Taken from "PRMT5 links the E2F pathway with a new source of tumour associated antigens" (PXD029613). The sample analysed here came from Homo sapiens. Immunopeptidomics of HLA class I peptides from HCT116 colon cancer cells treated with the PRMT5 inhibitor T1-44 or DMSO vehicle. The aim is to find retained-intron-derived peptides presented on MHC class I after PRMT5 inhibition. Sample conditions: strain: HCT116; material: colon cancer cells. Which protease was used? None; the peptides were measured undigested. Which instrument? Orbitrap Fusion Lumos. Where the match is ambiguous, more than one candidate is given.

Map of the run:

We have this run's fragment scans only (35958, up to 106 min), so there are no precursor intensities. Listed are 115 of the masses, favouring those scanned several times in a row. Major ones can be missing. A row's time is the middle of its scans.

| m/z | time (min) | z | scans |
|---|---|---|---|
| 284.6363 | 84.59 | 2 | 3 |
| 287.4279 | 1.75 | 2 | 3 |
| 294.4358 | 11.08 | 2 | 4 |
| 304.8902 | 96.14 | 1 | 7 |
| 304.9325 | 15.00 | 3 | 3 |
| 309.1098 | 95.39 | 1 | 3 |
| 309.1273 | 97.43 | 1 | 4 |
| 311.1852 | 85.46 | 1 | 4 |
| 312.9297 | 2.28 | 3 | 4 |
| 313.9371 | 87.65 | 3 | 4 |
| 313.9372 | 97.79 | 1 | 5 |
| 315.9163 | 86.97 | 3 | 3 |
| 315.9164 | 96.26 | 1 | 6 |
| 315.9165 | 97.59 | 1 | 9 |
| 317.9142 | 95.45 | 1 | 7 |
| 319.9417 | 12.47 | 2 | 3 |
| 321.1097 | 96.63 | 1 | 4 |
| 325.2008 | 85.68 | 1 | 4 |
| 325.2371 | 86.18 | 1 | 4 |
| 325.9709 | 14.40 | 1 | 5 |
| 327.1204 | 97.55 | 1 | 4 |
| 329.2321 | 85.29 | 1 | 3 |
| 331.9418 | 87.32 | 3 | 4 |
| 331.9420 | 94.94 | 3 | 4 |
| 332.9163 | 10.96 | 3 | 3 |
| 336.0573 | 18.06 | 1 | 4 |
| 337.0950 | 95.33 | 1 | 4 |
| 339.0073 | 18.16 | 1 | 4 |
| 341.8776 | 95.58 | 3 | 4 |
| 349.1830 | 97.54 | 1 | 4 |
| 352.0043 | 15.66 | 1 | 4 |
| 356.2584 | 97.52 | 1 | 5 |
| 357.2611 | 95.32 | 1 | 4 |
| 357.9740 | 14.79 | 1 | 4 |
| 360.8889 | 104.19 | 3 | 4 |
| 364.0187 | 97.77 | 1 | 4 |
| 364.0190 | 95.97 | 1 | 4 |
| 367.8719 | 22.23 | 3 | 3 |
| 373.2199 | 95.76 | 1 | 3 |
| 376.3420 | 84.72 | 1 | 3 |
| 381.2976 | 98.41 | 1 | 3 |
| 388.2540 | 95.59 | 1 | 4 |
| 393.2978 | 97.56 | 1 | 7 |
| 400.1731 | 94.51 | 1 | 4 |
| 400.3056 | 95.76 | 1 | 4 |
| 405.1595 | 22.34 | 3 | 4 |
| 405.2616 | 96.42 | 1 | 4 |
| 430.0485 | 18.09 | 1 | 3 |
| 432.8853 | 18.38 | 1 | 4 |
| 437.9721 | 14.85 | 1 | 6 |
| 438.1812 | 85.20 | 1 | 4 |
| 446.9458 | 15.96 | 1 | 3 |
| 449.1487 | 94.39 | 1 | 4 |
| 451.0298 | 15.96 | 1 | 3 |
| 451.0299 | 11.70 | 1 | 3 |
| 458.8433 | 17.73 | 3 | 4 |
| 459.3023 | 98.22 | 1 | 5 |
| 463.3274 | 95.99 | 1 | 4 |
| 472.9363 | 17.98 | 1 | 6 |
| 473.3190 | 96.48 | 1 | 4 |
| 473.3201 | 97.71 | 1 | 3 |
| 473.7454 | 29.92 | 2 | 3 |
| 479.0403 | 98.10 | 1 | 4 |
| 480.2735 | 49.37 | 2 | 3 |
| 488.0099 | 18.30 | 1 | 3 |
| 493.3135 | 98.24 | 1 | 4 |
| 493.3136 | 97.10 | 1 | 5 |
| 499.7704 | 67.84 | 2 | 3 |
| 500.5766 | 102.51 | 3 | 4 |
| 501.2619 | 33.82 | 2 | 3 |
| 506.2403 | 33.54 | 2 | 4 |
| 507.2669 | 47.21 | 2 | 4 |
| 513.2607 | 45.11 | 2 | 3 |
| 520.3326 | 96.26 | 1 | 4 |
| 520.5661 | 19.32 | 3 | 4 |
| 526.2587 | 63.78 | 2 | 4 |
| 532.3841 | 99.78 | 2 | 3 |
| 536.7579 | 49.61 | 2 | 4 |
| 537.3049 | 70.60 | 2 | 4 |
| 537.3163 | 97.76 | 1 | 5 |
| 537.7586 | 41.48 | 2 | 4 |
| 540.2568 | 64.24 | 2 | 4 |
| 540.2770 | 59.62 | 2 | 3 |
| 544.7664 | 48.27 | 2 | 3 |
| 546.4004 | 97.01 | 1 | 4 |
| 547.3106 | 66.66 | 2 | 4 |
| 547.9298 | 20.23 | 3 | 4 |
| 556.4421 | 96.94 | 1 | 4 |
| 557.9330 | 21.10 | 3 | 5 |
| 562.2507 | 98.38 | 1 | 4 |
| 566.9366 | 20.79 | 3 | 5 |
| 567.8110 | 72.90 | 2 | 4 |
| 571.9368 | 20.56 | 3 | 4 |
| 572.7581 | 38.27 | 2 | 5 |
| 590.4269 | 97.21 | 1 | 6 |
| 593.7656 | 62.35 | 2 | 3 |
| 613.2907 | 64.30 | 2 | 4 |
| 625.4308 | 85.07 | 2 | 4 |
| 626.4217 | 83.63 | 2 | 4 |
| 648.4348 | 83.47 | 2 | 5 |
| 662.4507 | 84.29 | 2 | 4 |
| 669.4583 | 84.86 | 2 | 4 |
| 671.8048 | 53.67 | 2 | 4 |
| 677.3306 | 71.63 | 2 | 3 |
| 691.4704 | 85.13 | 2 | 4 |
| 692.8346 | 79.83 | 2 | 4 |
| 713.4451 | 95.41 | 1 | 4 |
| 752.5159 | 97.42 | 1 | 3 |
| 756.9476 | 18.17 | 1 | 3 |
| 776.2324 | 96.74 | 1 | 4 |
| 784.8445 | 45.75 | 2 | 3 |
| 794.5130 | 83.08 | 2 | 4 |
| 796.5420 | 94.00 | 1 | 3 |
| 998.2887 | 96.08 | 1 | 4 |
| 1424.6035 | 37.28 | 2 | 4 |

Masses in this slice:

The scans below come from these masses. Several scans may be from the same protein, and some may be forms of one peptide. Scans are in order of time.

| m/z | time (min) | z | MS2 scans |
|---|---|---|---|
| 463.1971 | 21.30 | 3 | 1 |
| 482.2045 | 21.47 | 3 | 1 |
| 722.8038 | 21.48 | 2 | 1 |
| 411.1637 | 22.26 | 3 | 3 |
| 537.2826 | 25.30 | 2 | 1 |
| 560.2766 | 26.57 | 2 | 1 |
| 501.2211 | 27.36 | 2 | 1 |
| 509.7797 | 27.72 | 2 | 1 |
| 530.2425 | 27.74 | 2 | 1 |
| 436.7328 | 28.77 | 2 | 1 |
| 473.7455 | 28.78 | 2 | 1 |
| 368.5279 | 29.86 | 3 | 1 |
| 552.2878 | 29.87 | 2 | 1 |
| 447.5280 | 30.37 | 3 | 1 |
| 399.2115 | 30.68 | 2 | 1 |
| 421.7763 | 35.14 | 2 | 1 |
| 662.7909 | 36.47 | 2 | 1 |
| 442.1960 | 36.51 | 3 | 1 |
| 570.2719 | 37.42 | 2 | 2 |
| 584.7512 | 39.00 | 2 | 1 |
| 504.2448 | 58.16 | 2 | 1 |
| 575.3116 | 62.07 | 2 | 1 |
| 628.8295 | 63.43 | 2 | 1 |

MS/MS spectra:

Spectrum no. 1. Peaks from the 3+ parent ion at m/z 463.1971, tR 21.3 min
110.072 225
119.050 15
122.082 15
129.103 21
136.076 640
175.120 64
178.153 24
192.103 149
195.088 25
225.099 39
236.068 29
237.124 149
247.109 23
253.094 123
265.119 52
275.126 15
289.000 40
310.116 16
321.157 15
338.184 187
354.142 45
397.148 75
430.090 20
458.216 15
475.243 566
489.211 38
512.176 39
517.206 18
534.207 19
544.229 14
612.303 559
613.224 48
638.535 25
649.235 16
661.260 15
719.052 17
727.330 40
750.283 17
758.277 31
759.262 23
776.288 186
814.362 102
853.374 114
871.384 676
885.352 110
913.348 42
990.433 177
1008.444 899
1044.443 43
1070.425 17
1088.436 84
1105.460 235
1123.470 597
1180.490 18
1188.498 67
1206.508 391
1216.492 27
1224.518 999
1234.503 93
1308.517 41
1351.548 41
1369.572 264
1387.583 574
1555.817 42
Fragment matches:
110.072,imm(H)
136.076,imm(Y)
175.120,y1
195.088,internal HG
225.099,internal DH-CO
237.124,a2
247.109,b2-H2O
253.094,internal DH
265.119,b2
275.126,internal HH
310.116,internal DHG
321.157,y2-NH3
338.184,y2
354.142,internal TDH
397.148,internal DHGS
458.216,y3-NH3
475.243,y3
489.211,a4
517.206,b4
612.303,y4
661.260,b6
727.330,y5
758.277,b7-H2O
776.288,b7
814.362,y6
853.374,y7-H2O
871.384,y7
885.352,a8
913.348,b8
990.433,y8-H2O
1008.444,y8
1105.460,y9-H2O
1123.470,y9
1206.508,y10-H2O
1224.518,y10
1387.583,p
Top hit: YTDHGSDHHYR
Match probability: 99%
Lower-ranked matches: none found

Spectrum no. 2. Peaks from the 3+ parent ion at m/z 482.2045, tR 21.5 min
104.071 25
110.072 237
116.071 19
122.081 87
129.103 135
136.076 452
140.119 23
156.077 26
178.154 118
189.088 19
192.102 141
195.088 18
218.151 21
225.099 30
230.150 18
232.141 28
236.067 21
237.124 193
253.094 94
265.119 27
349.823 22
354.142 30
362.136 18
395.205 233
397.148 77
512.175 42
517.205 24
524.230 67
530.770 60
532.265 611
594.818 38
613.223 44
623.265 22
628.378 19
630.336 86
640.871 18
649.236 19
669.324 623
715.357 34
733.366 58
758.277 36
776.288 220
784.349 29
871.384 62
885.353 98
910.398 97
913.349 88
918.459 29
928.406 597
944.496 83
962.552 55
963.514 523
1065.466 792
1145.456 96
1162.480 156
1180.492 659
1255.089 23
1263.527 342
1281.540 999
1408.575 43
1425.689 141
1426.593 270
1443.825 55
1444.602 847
Compared with scan 1, this peptide measures about 57.02 Da heavier. The peaks in common include that scan's b2, b4, b7 and b8. Shifted by that mass: scan 1's y1 to 232.141 (y2 here), y2 to 395.205 (y3 here), y3 to 532.265 (y4 here), y4 to 669.324 (y5 here), y5 to 784.349 (y6 here).
Fragment matches:
110.072,imm(H)
136.076,imm(Y)
195.088,internal HG
225.099,internal DH-CO
232.141,y2
237.124,a2
253.094,internal DH
265.119,b2
354.142,internal TDH
362.136,b3-H2O
395.205,y3
397.148,internal DHGS
517.205,b4
524.230,y9-H2O²⁺
532.265,y4
669.324,y5
758.277,b7-H2O
776.288,b7
784.349,y6
871.384,y7
885.353,a8
910.398,y8-H2O
913.349,b8
928.406,y8
1065.466,y9
1162.480,y10-H2O
1180.492,y10
1263.527,y11-H2O
1281.540,y11
1444.602,p
Top hit: YTDHGSDHHYRG
Match probability: 99%
Lower-ranked matches: none found

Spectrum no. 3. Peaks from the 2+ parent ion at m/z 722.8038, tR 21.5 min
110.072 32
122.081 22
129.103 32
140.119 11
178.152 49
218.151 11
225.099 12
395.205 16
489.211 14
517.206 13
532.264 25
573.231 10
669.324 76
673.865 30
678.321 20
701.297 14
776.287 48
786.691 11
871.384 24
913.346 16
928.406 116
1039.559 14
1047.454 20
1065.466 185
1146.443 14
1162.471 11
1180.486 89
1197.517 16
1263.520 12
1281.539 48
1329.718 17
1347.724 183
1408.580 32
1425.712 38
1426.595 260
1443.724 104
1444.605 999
The same neutral mass as scan 2, in a different charge state and at about the same time. Recurring here: that scan's y3, y4, y5, y7, y8, y9, y10 and y11.
Fragment matches:
110.072,imm(H)
395.205,y3
489.211,a4
517.206,b4
532.264,y4
669.324,y5
776.287,b7
871.384,y7
913.346,b8
928.406,y8
1047.454,y9-H2O
1065.466,y9
1162.471,y10-H2O
1180.486,y10
1263.520,y11-H2O
1281.539,y11
1444.605,p
Top hit: YTDHGSDHHYRG
Match probability: 99%
Lower-ranked matches: none found

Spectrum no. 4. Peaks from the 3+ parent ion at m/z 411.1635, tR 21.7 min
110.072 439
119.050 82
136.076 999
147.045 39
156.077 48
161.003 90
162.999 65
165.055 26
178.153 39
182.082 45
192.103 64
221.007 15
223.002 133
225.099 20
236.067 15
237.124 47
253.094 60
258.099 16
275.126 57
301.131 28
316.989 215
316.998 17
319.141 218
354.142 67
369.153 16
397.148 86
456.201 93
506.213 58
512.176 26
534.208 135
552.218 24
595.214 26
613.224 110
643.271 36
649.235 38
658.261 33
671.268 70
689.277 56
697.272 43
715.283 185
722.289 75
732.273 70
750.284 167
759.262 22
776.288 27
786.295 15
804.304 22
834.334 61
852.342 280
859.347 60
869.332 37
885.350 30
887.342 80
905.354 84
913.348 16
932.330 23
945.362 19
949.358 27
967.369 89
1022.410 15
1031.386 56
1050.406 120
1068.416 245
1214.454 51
Against scan 1, the neutral mass is about 156.10 Da lighter. Recurring here: that scan's b7 and b8. Shifted by that mass: that scan's y2 to 182.082 (y1 here), y3 to 319.141 (y2 here), y4 to 456.201 (y3 here), y6 to 658.261 (y5 here), y7 to 715.283 (y6 here).
Fragment matches:
110.072,imm(H)
136.076,imm(Y)
182.082,y1
225.099,internal DH-CO
237.124,a2
253.094,internal DH
275.126,internal HH
301.131,y2-H2O
319.141,y2
354.142,internal TDH
397.148,internal DHGS
456.201,y3
658.261,y5
697.272,y6-H2O
715.283,y6
776.288,b7
834.334,y7-H2O
852.342,y7
885.350,a8
913.348,b8
949.358,y8-H2O
967.369,y8
1022.410,a9
1050.406,b9
1068.416,y9
Top hit: YTDHGSDHHY
Match probability: 99%
Lower-ranked matches: none found

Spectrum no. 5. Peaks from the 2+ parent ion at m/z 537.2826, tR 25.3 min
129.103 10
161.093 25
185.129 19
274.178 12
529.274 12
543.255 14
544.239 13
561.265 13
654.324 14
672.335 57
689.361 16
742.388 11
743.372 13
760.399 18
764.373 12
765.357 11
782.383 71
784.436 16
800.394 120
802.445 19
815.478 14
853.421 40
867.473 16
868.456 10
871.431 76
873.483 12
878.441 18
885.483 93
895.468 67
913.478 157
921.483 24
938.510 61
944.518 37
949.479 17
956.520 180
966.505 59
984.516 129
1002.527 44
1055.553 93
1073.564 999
Fragment matches:
161.093,y2
274.178,y3
544.239,b4
654.324,b5-H2O
672.335,b5
782.383,b6-H2O
800.394,b6
815.478,y7
885.483,a7
895.468,b7-H2O
913.478,b7
944.518,y8
956.520,a8
966.505,b8-H2O
984.516,b8
1073.564,p
Top hit: EEREKQLAA
Match probability: 99%
Lower-ranked matches: none found

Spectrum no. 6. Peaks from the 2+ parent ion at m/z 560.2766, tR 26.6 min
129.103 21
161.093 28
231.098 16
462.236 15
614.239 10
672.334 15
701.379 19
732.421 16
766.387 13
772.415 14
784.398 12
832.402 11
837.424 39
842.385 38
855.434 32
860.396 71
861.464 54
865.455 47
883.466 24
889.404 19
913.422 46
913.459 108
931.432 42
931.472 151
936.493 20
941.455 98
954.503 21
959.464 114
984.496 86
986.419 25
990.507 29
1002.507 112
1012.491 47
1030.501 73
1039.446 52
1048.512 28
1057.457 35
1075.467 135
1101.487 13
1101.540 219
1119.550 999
Fragment matches:
161.093,y2
231.098,a2
672.334,b5
732.421,y7
832.402,a7
842.385,b7-H2O
860.396,b7
861.464,y8
931.472,a8
941.455,b8-H2O
959.464,b8
990.507,y9
1002.507,a9
1012.491,b9-H2O
1030.501,b9
1119.550,p
Top hit: EEERKGMVAA
Match probability: 99%
Lower-ranked matches: none found

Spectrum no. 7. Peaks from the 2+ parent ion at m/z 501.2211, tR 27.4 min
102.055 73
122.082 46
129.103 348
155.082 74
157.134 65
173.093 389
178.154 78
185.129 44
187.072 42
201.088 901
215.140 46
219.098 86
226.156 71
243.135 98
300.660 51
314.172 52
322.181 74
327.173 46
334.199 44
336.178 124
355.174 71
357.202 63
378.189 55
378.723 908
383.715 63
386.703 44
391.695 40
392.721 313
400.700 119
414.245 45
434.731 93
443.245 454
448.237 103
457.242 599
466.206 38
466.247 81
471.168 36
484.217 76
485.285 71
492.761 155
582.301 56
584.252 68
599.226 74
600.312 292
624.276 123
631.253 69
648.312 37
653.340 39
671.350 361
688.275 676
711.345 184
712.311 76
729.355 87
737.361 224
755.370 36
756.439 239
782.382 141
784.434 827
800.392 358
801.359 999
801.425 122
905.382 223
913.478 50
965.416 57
Fragment matches:
102.055,imm(E)
173.093,a2
201.088,b2
314.172,b3
355.174,y3
466.206,y4-H2O
471.168,internal GM(ox)EH
484.217,y4
624.276,y6-CH4SO
631.253,y5
688.275,y6
737.361,y7-CH4SO
801.359,y7
Top hit: AELGM(ox)EHQA
Match probability: 99%
Lower-ranked matches: none found

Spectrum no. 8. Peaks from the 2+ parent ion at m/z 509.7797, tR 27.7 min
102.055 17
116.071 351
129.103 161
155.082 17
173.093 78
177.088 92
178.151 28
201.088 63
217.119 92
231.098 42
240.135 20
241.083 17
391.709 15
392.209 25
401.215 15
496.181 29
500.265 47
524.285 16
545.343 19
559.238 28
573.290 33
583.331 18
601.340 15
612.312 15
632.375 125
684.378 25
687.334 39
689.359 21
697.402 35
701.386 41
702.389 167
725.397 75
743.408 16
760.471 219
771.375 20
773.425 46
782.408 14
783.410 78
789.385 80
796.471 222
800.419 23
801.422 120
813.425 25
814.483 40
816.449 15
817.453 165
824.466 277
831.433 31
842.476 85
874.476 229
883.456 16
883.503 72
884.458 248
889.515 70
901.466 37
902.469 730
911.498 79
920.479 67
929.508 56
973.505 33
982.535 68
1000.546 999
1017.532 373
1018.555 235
Fragment matches:
102.055,a1
177.088,y2
231.098,a2
241.083,b2-H2O
545.343,y5
612.312,b5-H2O
632.375,y6
725.397,b6-H2O
743.408,b6
760.471,y7
814.483,a7
824.466,b7-H2O
842.476,b7
889.515,y8
911.498,b8-H2O
929.508,b8
1018.555,p
Top hit: EEKSRLVSA
Match probability: 99%
Lower-ranked matches: none found

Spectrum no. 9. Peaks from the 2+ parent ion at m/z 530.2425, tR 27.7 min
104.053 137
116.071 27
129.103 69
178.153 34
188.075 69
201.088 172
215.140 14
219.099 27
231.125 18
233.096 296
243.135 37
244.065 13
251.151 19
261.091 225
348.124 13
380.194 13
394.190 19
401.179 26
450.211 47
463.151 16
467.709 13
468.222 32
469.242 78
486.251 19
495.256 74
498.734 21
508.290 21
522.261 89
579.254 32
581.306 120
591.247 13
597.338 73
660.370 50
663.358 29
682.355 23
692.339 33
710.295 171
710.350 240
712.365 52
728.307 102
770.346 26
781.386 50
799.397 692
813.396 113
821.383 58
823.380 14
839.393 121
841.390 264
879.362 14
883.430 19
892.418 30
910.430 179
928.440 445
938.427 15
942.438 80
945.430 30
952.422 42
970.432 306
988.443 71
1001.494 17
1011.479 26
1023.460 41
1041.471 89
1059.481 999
Fragment matches:
104.053,imm(M)
201.088,y2-H2O
215.140,internal LE-CO
219.099,y2
233.096,a2
243.135,internal LE
251.151,internal HL
261.091,b2
348.124,b3
380.194,internal HLE
463.151,b4
468.222,internal SDKH
469.242,y4
508.290,internal KHLE
591.247,b5
597.338,y5
710.295,b6-H2O
712.365,y6
728.307,b6
781.386,y7-H2O
799.397,y7
813.396,a7
823.380,b7-H2O
841.390,b7
910.430,y8-H2O
928.440,y8
942.438,a8
952.422,b8-H2O
970.432,b8
1059.481,p
Top hit: MESDKHLEA
Match probability: 99%
Lower-ranked matches: none found

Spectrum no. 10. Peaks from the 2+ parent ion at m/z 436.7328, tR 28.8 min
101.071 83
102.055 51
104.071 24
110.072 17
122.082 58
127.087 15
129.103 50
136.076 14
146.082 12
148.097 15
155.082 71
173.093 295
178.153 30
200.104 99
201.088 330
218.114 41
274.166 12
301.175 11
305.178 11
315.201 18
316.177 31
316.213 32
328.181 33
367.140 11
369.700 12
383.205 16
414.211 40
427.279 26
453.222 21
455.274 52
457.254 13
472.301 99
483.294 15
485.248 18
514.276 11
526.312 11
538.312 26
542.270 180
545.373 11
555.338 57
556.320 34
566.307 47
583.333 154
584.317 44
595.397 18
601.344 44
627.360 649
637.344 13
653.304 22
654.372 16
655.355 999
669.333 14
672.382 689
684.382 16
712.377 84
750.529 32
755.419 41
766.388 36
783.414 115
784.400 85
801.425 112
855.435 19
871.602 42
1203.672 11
Fragment matches:
101.071,imm(Q)
102.055,imm(E)
173.093,a2
200.104,y2-H2O
201.088,b2
218.114,y2
328.181,b7²⁺
383.205,b8-H2O²⁺
414.211,b4
457.254,a5
485.248,b5
514.276,a6
542.270,b6
627.360,a7
637.344,b7-H2O
655.355,b7
672.382,y7
755.419,a8
766.388,b8-NH3
783.414,b8
784.400,y8-NH3
801.425,y8
Top hit: AEGRAGLQA
Match probability: 99%
Lower-ranked matches: none found

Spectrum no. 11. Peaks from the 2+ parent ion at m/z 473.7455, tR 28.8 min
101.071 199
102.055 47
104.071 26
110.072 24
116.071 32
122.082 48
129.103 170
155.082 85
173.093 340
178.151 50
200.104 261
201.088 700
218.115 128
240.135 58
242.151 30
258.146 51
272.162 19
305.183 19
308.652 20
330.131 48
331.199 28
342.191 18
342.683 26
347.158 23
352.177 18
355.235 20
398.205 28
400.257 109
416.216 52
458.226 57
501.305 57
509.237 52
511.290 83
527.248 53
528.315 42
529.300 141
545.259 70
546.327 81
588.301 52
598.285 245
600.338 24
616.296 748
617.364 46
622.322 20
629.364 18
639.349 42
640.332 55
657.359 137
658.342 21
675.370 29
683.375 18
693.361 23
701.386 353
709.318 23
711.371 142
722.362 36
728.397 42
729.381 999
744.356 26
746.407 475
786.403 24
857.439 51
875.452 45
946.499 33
Fragment matches:
101.071,imm(Q)
102.055,imm(E)
173.093,a2
200.104,y2-H2O
201.088,b2
218.115,y2
240.135,internal EK-H2O
242.151,internal IQ
258.146,internal EK
272.162,internal SAI
308.652,b6²⁺
330.131,b3
331.199,y3
400.257,internal KSAI
416.216,internal EKSA
458.226,b4
527.248,b5-H2O
545.259,b5
588.301,a6
598.285,b6-H2O
600.338,y6-NH3
616.296,b6
617.364,y6
701.386,a7
711.371,b7-H2O
728.397,y7-H2O
729.381,b7
746.407,y7
857.439,b8
875.452,y8
Top hit: AEEKSAIQA
Match probability: 99%
Lower-ranked matches: none found

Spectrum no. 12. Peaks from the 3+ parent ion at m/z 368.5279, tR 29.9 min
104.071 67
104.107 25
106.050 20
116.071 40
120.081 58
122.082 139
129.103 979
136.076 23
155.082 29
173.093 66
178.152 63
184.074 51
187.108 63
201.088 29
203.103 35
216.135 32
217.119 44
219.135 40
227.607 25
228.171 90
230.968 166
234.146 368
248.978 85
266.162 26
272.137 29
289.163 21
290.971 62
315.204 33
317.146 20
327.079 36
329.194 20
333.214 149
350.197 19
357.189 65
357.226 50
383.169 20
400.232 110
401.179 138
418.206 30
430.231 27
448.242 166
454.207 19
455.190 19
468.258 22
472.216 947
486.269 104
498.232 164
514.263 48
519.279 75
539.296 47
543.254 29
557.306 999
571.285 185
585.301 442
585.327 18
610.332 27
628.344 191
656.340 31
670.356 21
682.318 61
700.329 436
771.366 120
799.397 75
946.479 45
Fragment matches:
106.050,y1
173.093,a2
201.088,b2
216.135,y2-H2O
217.119,y2-NH3
227.607,b4-H2O²⁺
234.146,y2
315.204,y3-H2O
329.194,a3
333.214,y3
357.189,b3
383.169,internal ERD-H2O
401.179,internal ERD
430.231,y4-H2O
448.242,y4
454.207,b4-H2O
455.190,b4-NH3
472.216,b4
514.263,internal ERDL
519.279,y5
557.306,a5
585.301,b5
628.344,a6
656.340,b6
771.366,b7
Top hit: AERDLADVKS
Match probability: 99%
Lower-ranked matches: none found

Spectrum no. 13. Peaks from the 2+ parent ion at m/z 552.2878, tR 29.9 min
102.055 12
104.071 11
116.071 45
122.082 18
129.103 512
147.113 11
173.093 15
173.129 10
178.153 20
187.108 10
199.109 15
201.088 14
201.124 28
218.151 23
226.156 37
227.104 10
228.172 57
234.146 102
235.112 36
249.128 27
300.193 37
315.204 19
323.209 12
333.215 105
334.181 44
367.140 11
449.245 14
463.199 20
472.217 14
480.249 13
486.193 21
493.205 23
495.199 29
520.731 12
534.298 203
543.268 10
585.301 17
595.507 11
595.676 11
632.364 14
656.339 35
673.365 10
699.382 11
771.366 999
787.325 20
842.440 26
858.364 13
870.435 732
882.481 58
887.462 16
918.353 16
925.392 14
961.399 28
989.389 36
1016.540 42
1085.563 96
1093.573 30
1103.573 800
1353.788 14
The same neutral mass as scan 12, at another charge and at about the same time. Recurring here: scan 12's b2, b4, b5, b6, b7, y2 and y3.
Fragment matches:
102.055,imm(E)
173.093,a2
201.088,b2
228.172,internal VK
234.146,y2
315.204,y3-H2O
333.215,y3
472.217,b4
585.301,b5
632.364,y6
656.339,b6
771.366,b7
842.440,a8
870.435,b8
1103.573,p
Top hit: AERDLADVKS
Match probability: 99%
Lower-ranked matches: none found

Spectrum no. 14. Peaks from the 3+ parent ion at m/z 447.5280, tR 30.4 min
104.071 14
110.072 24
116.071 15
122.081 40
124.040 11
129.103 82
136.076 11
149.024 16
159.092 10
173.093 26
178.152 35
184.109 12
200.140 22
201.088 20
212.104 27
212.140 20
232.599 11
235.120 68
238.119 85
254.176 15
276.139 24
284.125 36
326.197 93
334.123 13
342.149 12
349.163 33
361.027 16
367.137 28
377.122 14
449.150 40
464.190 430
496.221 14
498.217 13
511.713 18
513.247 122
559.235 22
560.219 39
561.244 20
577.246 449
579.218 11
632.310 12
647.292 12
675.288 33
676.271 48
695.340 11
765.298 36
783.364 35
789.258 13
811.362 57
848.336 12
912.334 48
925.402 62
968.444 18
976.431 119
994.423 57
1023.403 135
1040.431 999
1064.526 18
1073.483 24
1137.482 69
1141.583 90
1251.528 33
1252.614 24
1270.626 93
Fragment matches:
110.072,imm(H)
159.092,imm(W)
184.109,internal PN-CO
212.104,internal PN
212.140,b2-CH4SO
235.120,internal PH
276.139,b2
284.125,y3-NH3
334.123,internal M(ox)W
349.163,internal PHN
367.137,internal HND
449.150,internal M(ox)WD
464.190,internal DPHN
511.713,b8-H2O²⁺
513.247,b4-CH4SO
559.235,b4-H2O
560.219,b4-NH3
561.244,internal PHNDP
577.246,b4
675.288,internal PHNDPN
783.364,a6
811.362,b6
925.402,b7
976.431,b8-CH4SO
1023.403,b8-NH3
1040.431,b8
1073.483,b9-CH4SO
1137.482,b9
1251.528,b10
Top hit: KM(ox)WDPHNDPNA
Match probability: 99%
Lower-ranked matches: none found

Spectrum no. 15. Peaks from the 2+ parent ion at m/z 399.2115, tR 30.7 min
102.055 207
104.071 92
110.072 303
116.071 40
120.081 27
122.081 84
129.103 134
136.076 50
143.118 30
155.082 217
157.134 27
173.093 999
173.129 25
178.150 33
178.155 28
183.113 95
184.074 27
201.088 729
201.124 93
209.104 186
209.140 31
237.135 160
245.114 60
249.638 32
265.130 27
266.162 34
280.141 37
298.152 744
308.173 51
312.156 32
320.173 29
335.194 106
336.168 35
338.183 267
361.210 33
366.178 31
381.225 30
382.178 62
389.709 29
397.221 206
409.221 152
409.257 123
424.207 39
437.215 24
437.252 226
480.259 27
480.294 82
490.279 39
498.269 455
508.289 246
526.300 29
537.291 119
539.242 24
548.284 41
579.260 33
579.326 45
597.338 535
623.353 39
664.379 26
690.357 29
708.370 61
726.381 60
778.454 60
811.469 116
Fragment matches:
102.055,imm(E)
110.072,imm(H)
173.093,a2
173.129,internal VT-CO
183.113,internal VT-H2O
201.088,b2
201.124,internal VT
209.104,internal HA
209.140,internal VH-CO
237.135,internal VH
249.638,y5²⁺
280.141,y3-H2O
298.152,y3
308.173,internal VHA
320.173,internal TVH-H2O
338.183,internal TVH
397.221,y4
409.221,internal TVHA
437.252,internal VTVH
480.259,y5-H2O
498.269,y5
579.326,y6-H2O
597.338,y6
690.357,b7-H2O
708.370,b7
726.381,y7
Top hit: AEVTVHAA
Match probability: 99%
Lower-ranked matches: none found

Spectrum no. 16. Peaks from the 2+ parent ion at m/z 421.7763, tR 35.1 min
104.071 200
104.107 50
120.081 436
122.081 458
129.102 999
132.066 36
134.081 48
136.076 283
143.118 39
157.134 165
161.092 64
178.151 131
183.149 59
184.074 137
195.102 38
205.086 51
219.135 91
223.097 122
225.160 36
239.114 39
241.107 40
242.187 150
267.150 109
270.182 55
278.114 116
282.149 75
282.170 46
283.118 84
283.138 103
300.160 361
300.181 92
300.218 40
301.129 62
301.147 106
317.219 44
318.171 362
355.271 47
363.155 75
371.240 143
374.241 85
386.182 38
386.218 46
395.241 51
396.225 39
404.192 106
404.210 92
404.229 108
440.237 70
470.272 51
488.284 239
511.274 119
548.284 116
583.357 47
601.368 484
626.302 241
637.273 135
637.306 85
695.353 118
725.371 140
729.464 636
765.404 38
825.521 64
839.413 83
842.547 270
Fragment matches:
225.160,b2-NH3
242.187,b2
317.219,y3
355.271,b3
374.241,y4
488.284,y5
583.357,b6
601.368,y6
842.547,p
Top hit: KLINGGKL
Match probability: 50%
Lower-ranked matches: LKINGKVA (prob. 40%)

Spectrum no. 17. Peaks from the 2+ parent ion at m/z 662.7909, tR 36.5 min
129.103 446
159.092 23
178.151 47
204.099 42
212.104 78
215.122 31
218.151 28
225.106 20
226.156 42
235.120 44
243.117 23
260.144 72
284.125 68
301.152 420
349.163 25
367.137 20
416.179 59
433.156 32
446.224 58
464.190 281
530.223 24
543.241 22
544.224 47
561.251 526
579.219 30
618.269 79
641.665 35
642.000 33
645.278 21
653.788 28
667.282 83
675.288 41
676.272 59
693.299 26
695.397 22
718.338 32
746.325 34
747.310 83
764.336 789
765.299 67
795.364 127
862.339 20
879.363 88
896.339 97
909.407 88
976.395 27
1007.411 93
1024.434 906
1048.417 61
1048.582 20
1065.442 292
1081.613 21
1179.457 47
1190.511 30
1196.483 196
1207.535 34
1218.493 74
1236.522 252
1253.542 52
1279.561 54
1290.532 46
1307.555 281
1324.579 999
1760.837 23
Compared with scan 14, this peptide measures about 15.99 Da lighter. Shifted by that mass: scan 14's b2 to 260.144, b4 to 561.251, b6 to 795.364, b7 to 909.407, b8 to 1024.434.
Fragment matches:
159.092,imm(W)
204.099,y2
212.104,internal PN
235.120,internal PH
243.117,b2-NH3
260.144,b2
284.125,y3-NH3
301.152,y3
349.163,internal PHN
367.137,internal HND
416.179,y4
433.156,internal MWD
446.224,b3
464.190,internal DPHN
530.223,y5
543.241,b4-H2O
544.224,b4-NH3
561.251,b4
618.269,b10²⁺
653.788,p-H2O²⁺
667.282,y6
675.288,internal PHNDPN
746.325,y7-H2O
747.310,y7-NH3
764.336,y7
795.364,b6
862.339,y8-NH3
879.363,y8
909.407,b7
1007.411,b8-NH3
1024.434,b8
1048.417,y9-NH3
1065.442,y9
1179.457,y10-NH3
1196.483,y10
1218.493,b10-NH3
1324.579,p
Top hit: KMWDPHNDPNA
Match probability: 99%
Lower-ranked matches: none found

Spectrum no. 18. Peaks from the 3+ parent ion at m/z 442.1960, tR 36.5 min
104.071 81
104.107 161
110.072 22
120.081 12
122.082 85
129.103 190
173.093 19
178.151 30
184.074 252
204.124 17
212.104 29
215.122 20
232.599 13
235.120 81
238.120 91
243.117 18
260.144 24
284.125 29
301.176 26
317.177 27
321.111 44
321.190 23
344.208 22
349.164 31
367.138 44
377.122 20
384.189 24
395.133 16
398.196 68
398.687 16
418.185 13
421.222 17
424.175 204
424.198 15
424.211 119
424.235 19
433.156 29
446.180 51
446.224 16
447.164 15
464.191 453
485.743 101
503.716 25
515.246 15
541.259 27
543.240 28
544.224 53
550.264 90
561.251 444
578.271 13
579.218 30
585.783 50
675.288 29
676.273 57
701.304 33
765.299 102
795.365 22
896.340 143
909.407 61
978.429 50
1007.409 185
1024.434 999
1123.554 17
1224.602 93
Same neutral mass as scan 17, in a different charge state and at about the same time. The peaks in common include that scan's b2, b3, b4, b6, b7 and b8.
Fragment matches:
110.072,imm(H)
243.117,b2-NH3
260.144,b2
284.125,y3-NH3
349.164,internal PHN
367.138,internal HND
433.156,internal MWD
446.224,b3
464.191,internal DPHN
503.716,b8-H2O²⁺
543.240,b4-H2O
544.224,b4-NH3
561.251,b4
675.288,internal PHNDPN
795.365,b6
909.407,b7
1007.409,b8-NH3
1024.434,b8
Top hit: KMWDPHNDPNA
Match probability: 99%
Lower-ranked matches: none found

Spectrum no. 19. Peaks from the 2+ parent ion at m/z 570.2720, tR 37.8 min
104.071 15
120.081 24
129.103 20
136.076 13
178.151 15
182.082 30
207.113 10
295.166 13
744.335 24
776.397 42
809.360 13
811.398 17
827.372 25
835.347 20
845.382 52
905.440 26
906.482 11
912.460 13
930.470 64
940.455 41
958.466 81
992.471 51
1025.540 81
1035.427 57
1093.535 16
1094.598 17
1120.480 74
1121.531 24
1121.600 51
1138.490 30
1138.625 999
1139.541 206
Fragment matches:
120.081,imm(F)
136.076,imm(Y)
182.082,y1
207.113,a2
295.166,y2
744.335,b6
776.397,y6
827.372,b7-H2O
845.382,b7
905.440,y7
930.470,a8
940.455,b8-H2O
958.466,b8
992.471,y8
1139.541,p
Top hit: FSEHDKTLY
Match probability: 99%
Lower-ranked matches: none found

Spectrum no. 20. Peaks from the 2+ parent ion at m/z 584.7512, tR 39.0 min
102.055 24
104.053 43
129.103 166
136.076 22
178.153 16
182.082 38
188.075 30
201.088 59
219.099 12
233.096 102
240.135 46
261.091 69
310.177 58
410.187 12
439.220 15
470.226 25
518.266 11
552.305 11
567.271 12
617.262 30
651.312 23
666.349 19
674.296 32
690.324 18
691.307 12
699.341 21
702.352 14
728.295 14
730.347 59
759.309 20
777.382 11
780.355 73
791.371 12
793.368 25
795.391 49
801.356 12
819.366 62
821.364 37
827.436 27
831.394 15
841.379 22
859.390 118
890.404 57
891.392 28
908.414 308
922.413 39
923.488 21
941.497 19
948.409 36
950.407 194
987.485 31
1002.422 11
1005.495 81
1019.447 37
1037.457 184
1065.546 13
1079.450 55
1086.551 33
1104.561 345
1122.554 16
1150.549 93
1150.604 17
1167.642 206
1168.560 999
Fragment matches:
102.055,imm(E)
104.053,imm(M)
201.088,y2-H2O
219.099,y2
233.096,a2
261.091,b2
651.312,y5
674.296,b5
780.355,y6
793.368,a6
821.364,b6
890.404,y7-H2O
891.392,y7-NH3
908.414,y7
922.413,a7
950.407,b7
1019.447,y8-H2O
1037.457,y8
1079.450,b8
Top hit: MEQERFEEA
Match probability: 99%
Lower-ranked matches: none found

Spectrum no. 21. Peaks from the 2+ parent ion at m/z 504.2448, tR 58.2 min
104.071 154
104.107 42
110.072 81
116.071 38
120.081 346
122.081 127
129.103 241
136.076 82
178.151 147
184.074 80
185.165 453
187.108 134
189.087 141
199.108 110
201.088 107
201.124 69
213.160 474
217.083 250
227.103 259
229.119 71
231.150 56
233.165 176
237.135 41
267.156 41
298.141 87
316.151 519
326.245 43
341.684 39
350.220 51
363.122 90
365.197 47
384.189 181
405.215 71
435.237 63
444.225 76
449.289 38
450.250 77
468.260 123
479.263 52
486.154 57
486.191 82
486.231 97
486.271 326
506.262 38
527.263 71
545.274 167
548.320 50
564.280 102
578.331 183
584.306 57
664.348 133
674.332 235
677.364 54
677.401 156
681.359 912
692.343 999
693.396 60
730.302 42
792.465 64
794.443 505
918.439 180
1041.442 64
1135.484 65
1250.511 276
Fragment matches:
120.081,imm(F)
201.088,y2-H2O
298.141,y3-H2O
316.151,y3
444.225,b3
527.263,b4-H2O
545.274,b4
664.348,a5
674.332,b5-H2O
692.343,b5
918.439,b7
Top hit: KEWTFPEA
Match probability: 98%
Lower-ranked matches: none found

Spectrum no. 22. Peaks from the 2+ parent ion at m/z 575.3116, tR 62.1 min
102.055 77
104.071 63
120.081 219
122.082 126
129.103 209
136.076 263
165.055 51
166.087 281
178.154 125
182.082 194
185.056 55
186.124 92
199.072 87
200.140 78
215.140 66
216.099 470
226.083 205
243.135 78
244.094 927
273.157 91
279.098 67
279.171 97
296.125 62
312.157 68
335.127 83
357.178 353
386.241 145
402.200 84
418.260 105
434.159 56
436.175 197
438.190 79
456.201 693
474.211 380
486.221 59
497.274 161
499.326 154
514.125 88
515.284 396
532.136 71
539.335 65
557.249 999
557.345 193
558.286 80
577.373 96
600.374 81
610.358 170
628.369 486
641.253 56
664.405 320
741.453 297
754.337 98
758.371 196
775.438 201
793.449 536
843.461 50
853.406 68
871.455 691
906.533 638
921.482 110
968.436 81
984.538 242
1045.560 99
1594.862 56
Fragment matches:
102.055,imm(E)
120.081,imm(F)
166.087,y1
186.124,internal GK
215.140,internal EI-CO
216.099,a2
226.083,b2-H2O
243.135,internal EI
244.094,b2
273.157,internal SGK
279.171,y2
357.178,b3
386.241,internal SGKI
402.200,internal ESGK
486.221,b4
577.373,y5
664.405,y6
758.371,b7
775.438,y7-H2O
793.449,y7
843.461,a8
871.455,b8
906.533,y8
984.538,b9
Top hit: NEIESGKIIF
Match probability: 99%
Lower-ranked matches: none found

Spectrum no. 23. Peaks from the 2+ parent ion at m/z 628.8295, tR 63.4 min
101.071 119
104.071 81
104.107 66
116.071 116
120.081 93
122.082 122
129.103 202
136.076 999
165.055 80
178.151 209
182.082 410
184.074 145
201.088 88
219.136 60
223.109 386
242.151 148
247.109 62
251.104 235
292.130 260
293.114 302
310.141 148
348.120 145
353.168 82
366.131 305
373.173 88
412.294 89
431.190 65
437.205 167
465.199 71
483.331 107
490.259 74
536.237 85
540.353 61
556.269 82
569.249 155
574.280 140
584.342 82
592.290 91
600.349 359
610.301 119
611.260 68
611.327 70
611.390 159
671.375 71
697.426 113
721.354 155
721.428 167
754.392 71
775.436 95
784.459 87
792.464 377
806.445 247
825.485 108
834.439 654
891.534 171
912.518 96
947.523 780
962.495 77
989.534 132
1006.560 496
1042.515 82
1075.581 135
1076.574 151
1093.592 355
Fragment matches:
101.071,imm(Q)
136.076,imm(Y)
182.082,y1
223.109,a2
242.151,internal LQ
251.104,b2
292.130,y2-H2O
293.114,y2-NH3
310.141,y2
348.120,b3-H2O
366.131,b3
373.173,internal SDVA
412.294,internal KGIL
437.205,a4
465.199,b4
536.237,b5
721.354,b7
721.428,y6
775.436,y7-NH3
792.464,y7
806.445,a8
834.439,b8
891.534,y8
947.523,b9
989.534,y9-NH3
1006.560,y9
1075.581,b10
1076.574,y10-NH3
1093.592,y10
Top hit: YSDVAKGILQY
Match probability: 99%
Lower-ranked matches: none found

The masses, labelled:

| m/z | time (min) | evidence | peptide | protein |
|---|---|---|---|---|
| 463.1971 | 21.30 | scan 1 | YTDHGSDHHYR | RBM7 |
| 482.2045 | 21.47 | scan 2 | YTDHGSDHHYRG | RBM7 |
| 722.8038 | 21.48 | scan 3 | YTDHGSDHHYRG | RBM7 |
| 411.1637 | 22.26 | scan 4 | YTDHGSDHHY | RBM7 |
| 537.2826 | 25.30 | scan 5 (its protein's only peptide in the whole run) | EEREKQLAA | MAP7 (rests on one peptide) |
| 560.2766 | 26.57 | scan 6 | EEERKGMVAA | NQO2 |
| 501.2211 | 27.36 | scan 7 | AELGM(ox)EHQA | FARSA |
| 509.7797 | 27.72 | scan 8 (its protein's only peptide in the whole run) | EEKSRLVSA | GAD1 (rests on one peptide) |
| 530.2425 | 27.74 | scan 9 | MESDKHLEA | NUP98 |
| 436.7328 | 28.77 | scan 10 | AEGRAGLQA | CDC42BPG |
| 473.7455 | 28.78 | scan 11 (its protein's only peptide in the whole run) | AEEKSAIQA | SLC7A2 (rests on one peptide) |
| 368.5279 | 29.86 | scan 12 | AERDLADVKS | TCF7L2 |
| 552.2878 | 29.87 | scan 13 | AERDLADVKS | TCF7L2 |
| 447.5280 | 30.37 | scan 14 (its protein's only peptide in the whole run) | KM(ox)WDPHNDPNA | SNRNP70 (rests on one peptide) |
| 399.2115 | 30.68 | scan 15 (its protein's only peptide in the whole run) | AEVTVHAA | PPP1R9B (rests on one peptide) |
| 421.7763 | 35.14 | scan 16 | KLINGGKL (only a guess) | - |
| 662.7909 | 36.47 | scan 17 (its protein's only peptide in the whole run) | KMWDPHNDPNA | SNRNP70 (rests on one peptide) |
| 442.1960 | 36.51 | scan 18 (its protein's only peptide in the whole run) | KMWDPHNDPNA | SNRNP70 (rests on one peptide) |
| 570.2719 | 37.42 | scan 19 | FSEHDKTLY | TJP1 |
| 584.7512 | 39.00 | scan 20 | MEQERFEEA | CLUAP1 |
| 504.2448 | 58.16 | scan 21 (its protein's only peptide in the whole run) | KEWTFPEA | SLC35A5 (rests on one peptide) |
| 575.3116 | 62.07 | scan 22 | NEIESGKIIF | DIS3 |
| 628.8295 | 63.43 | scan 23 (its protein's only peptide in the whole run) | YSDVAKGILQY | SPATA20 (rests on one peptide) |

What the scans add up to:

- Scans 1, 2, 3 and 4: 3 peptides of RNA-binding protein 7 (RBM7, Q9Y580). These scans cover residues 219-230 of its 266 residues.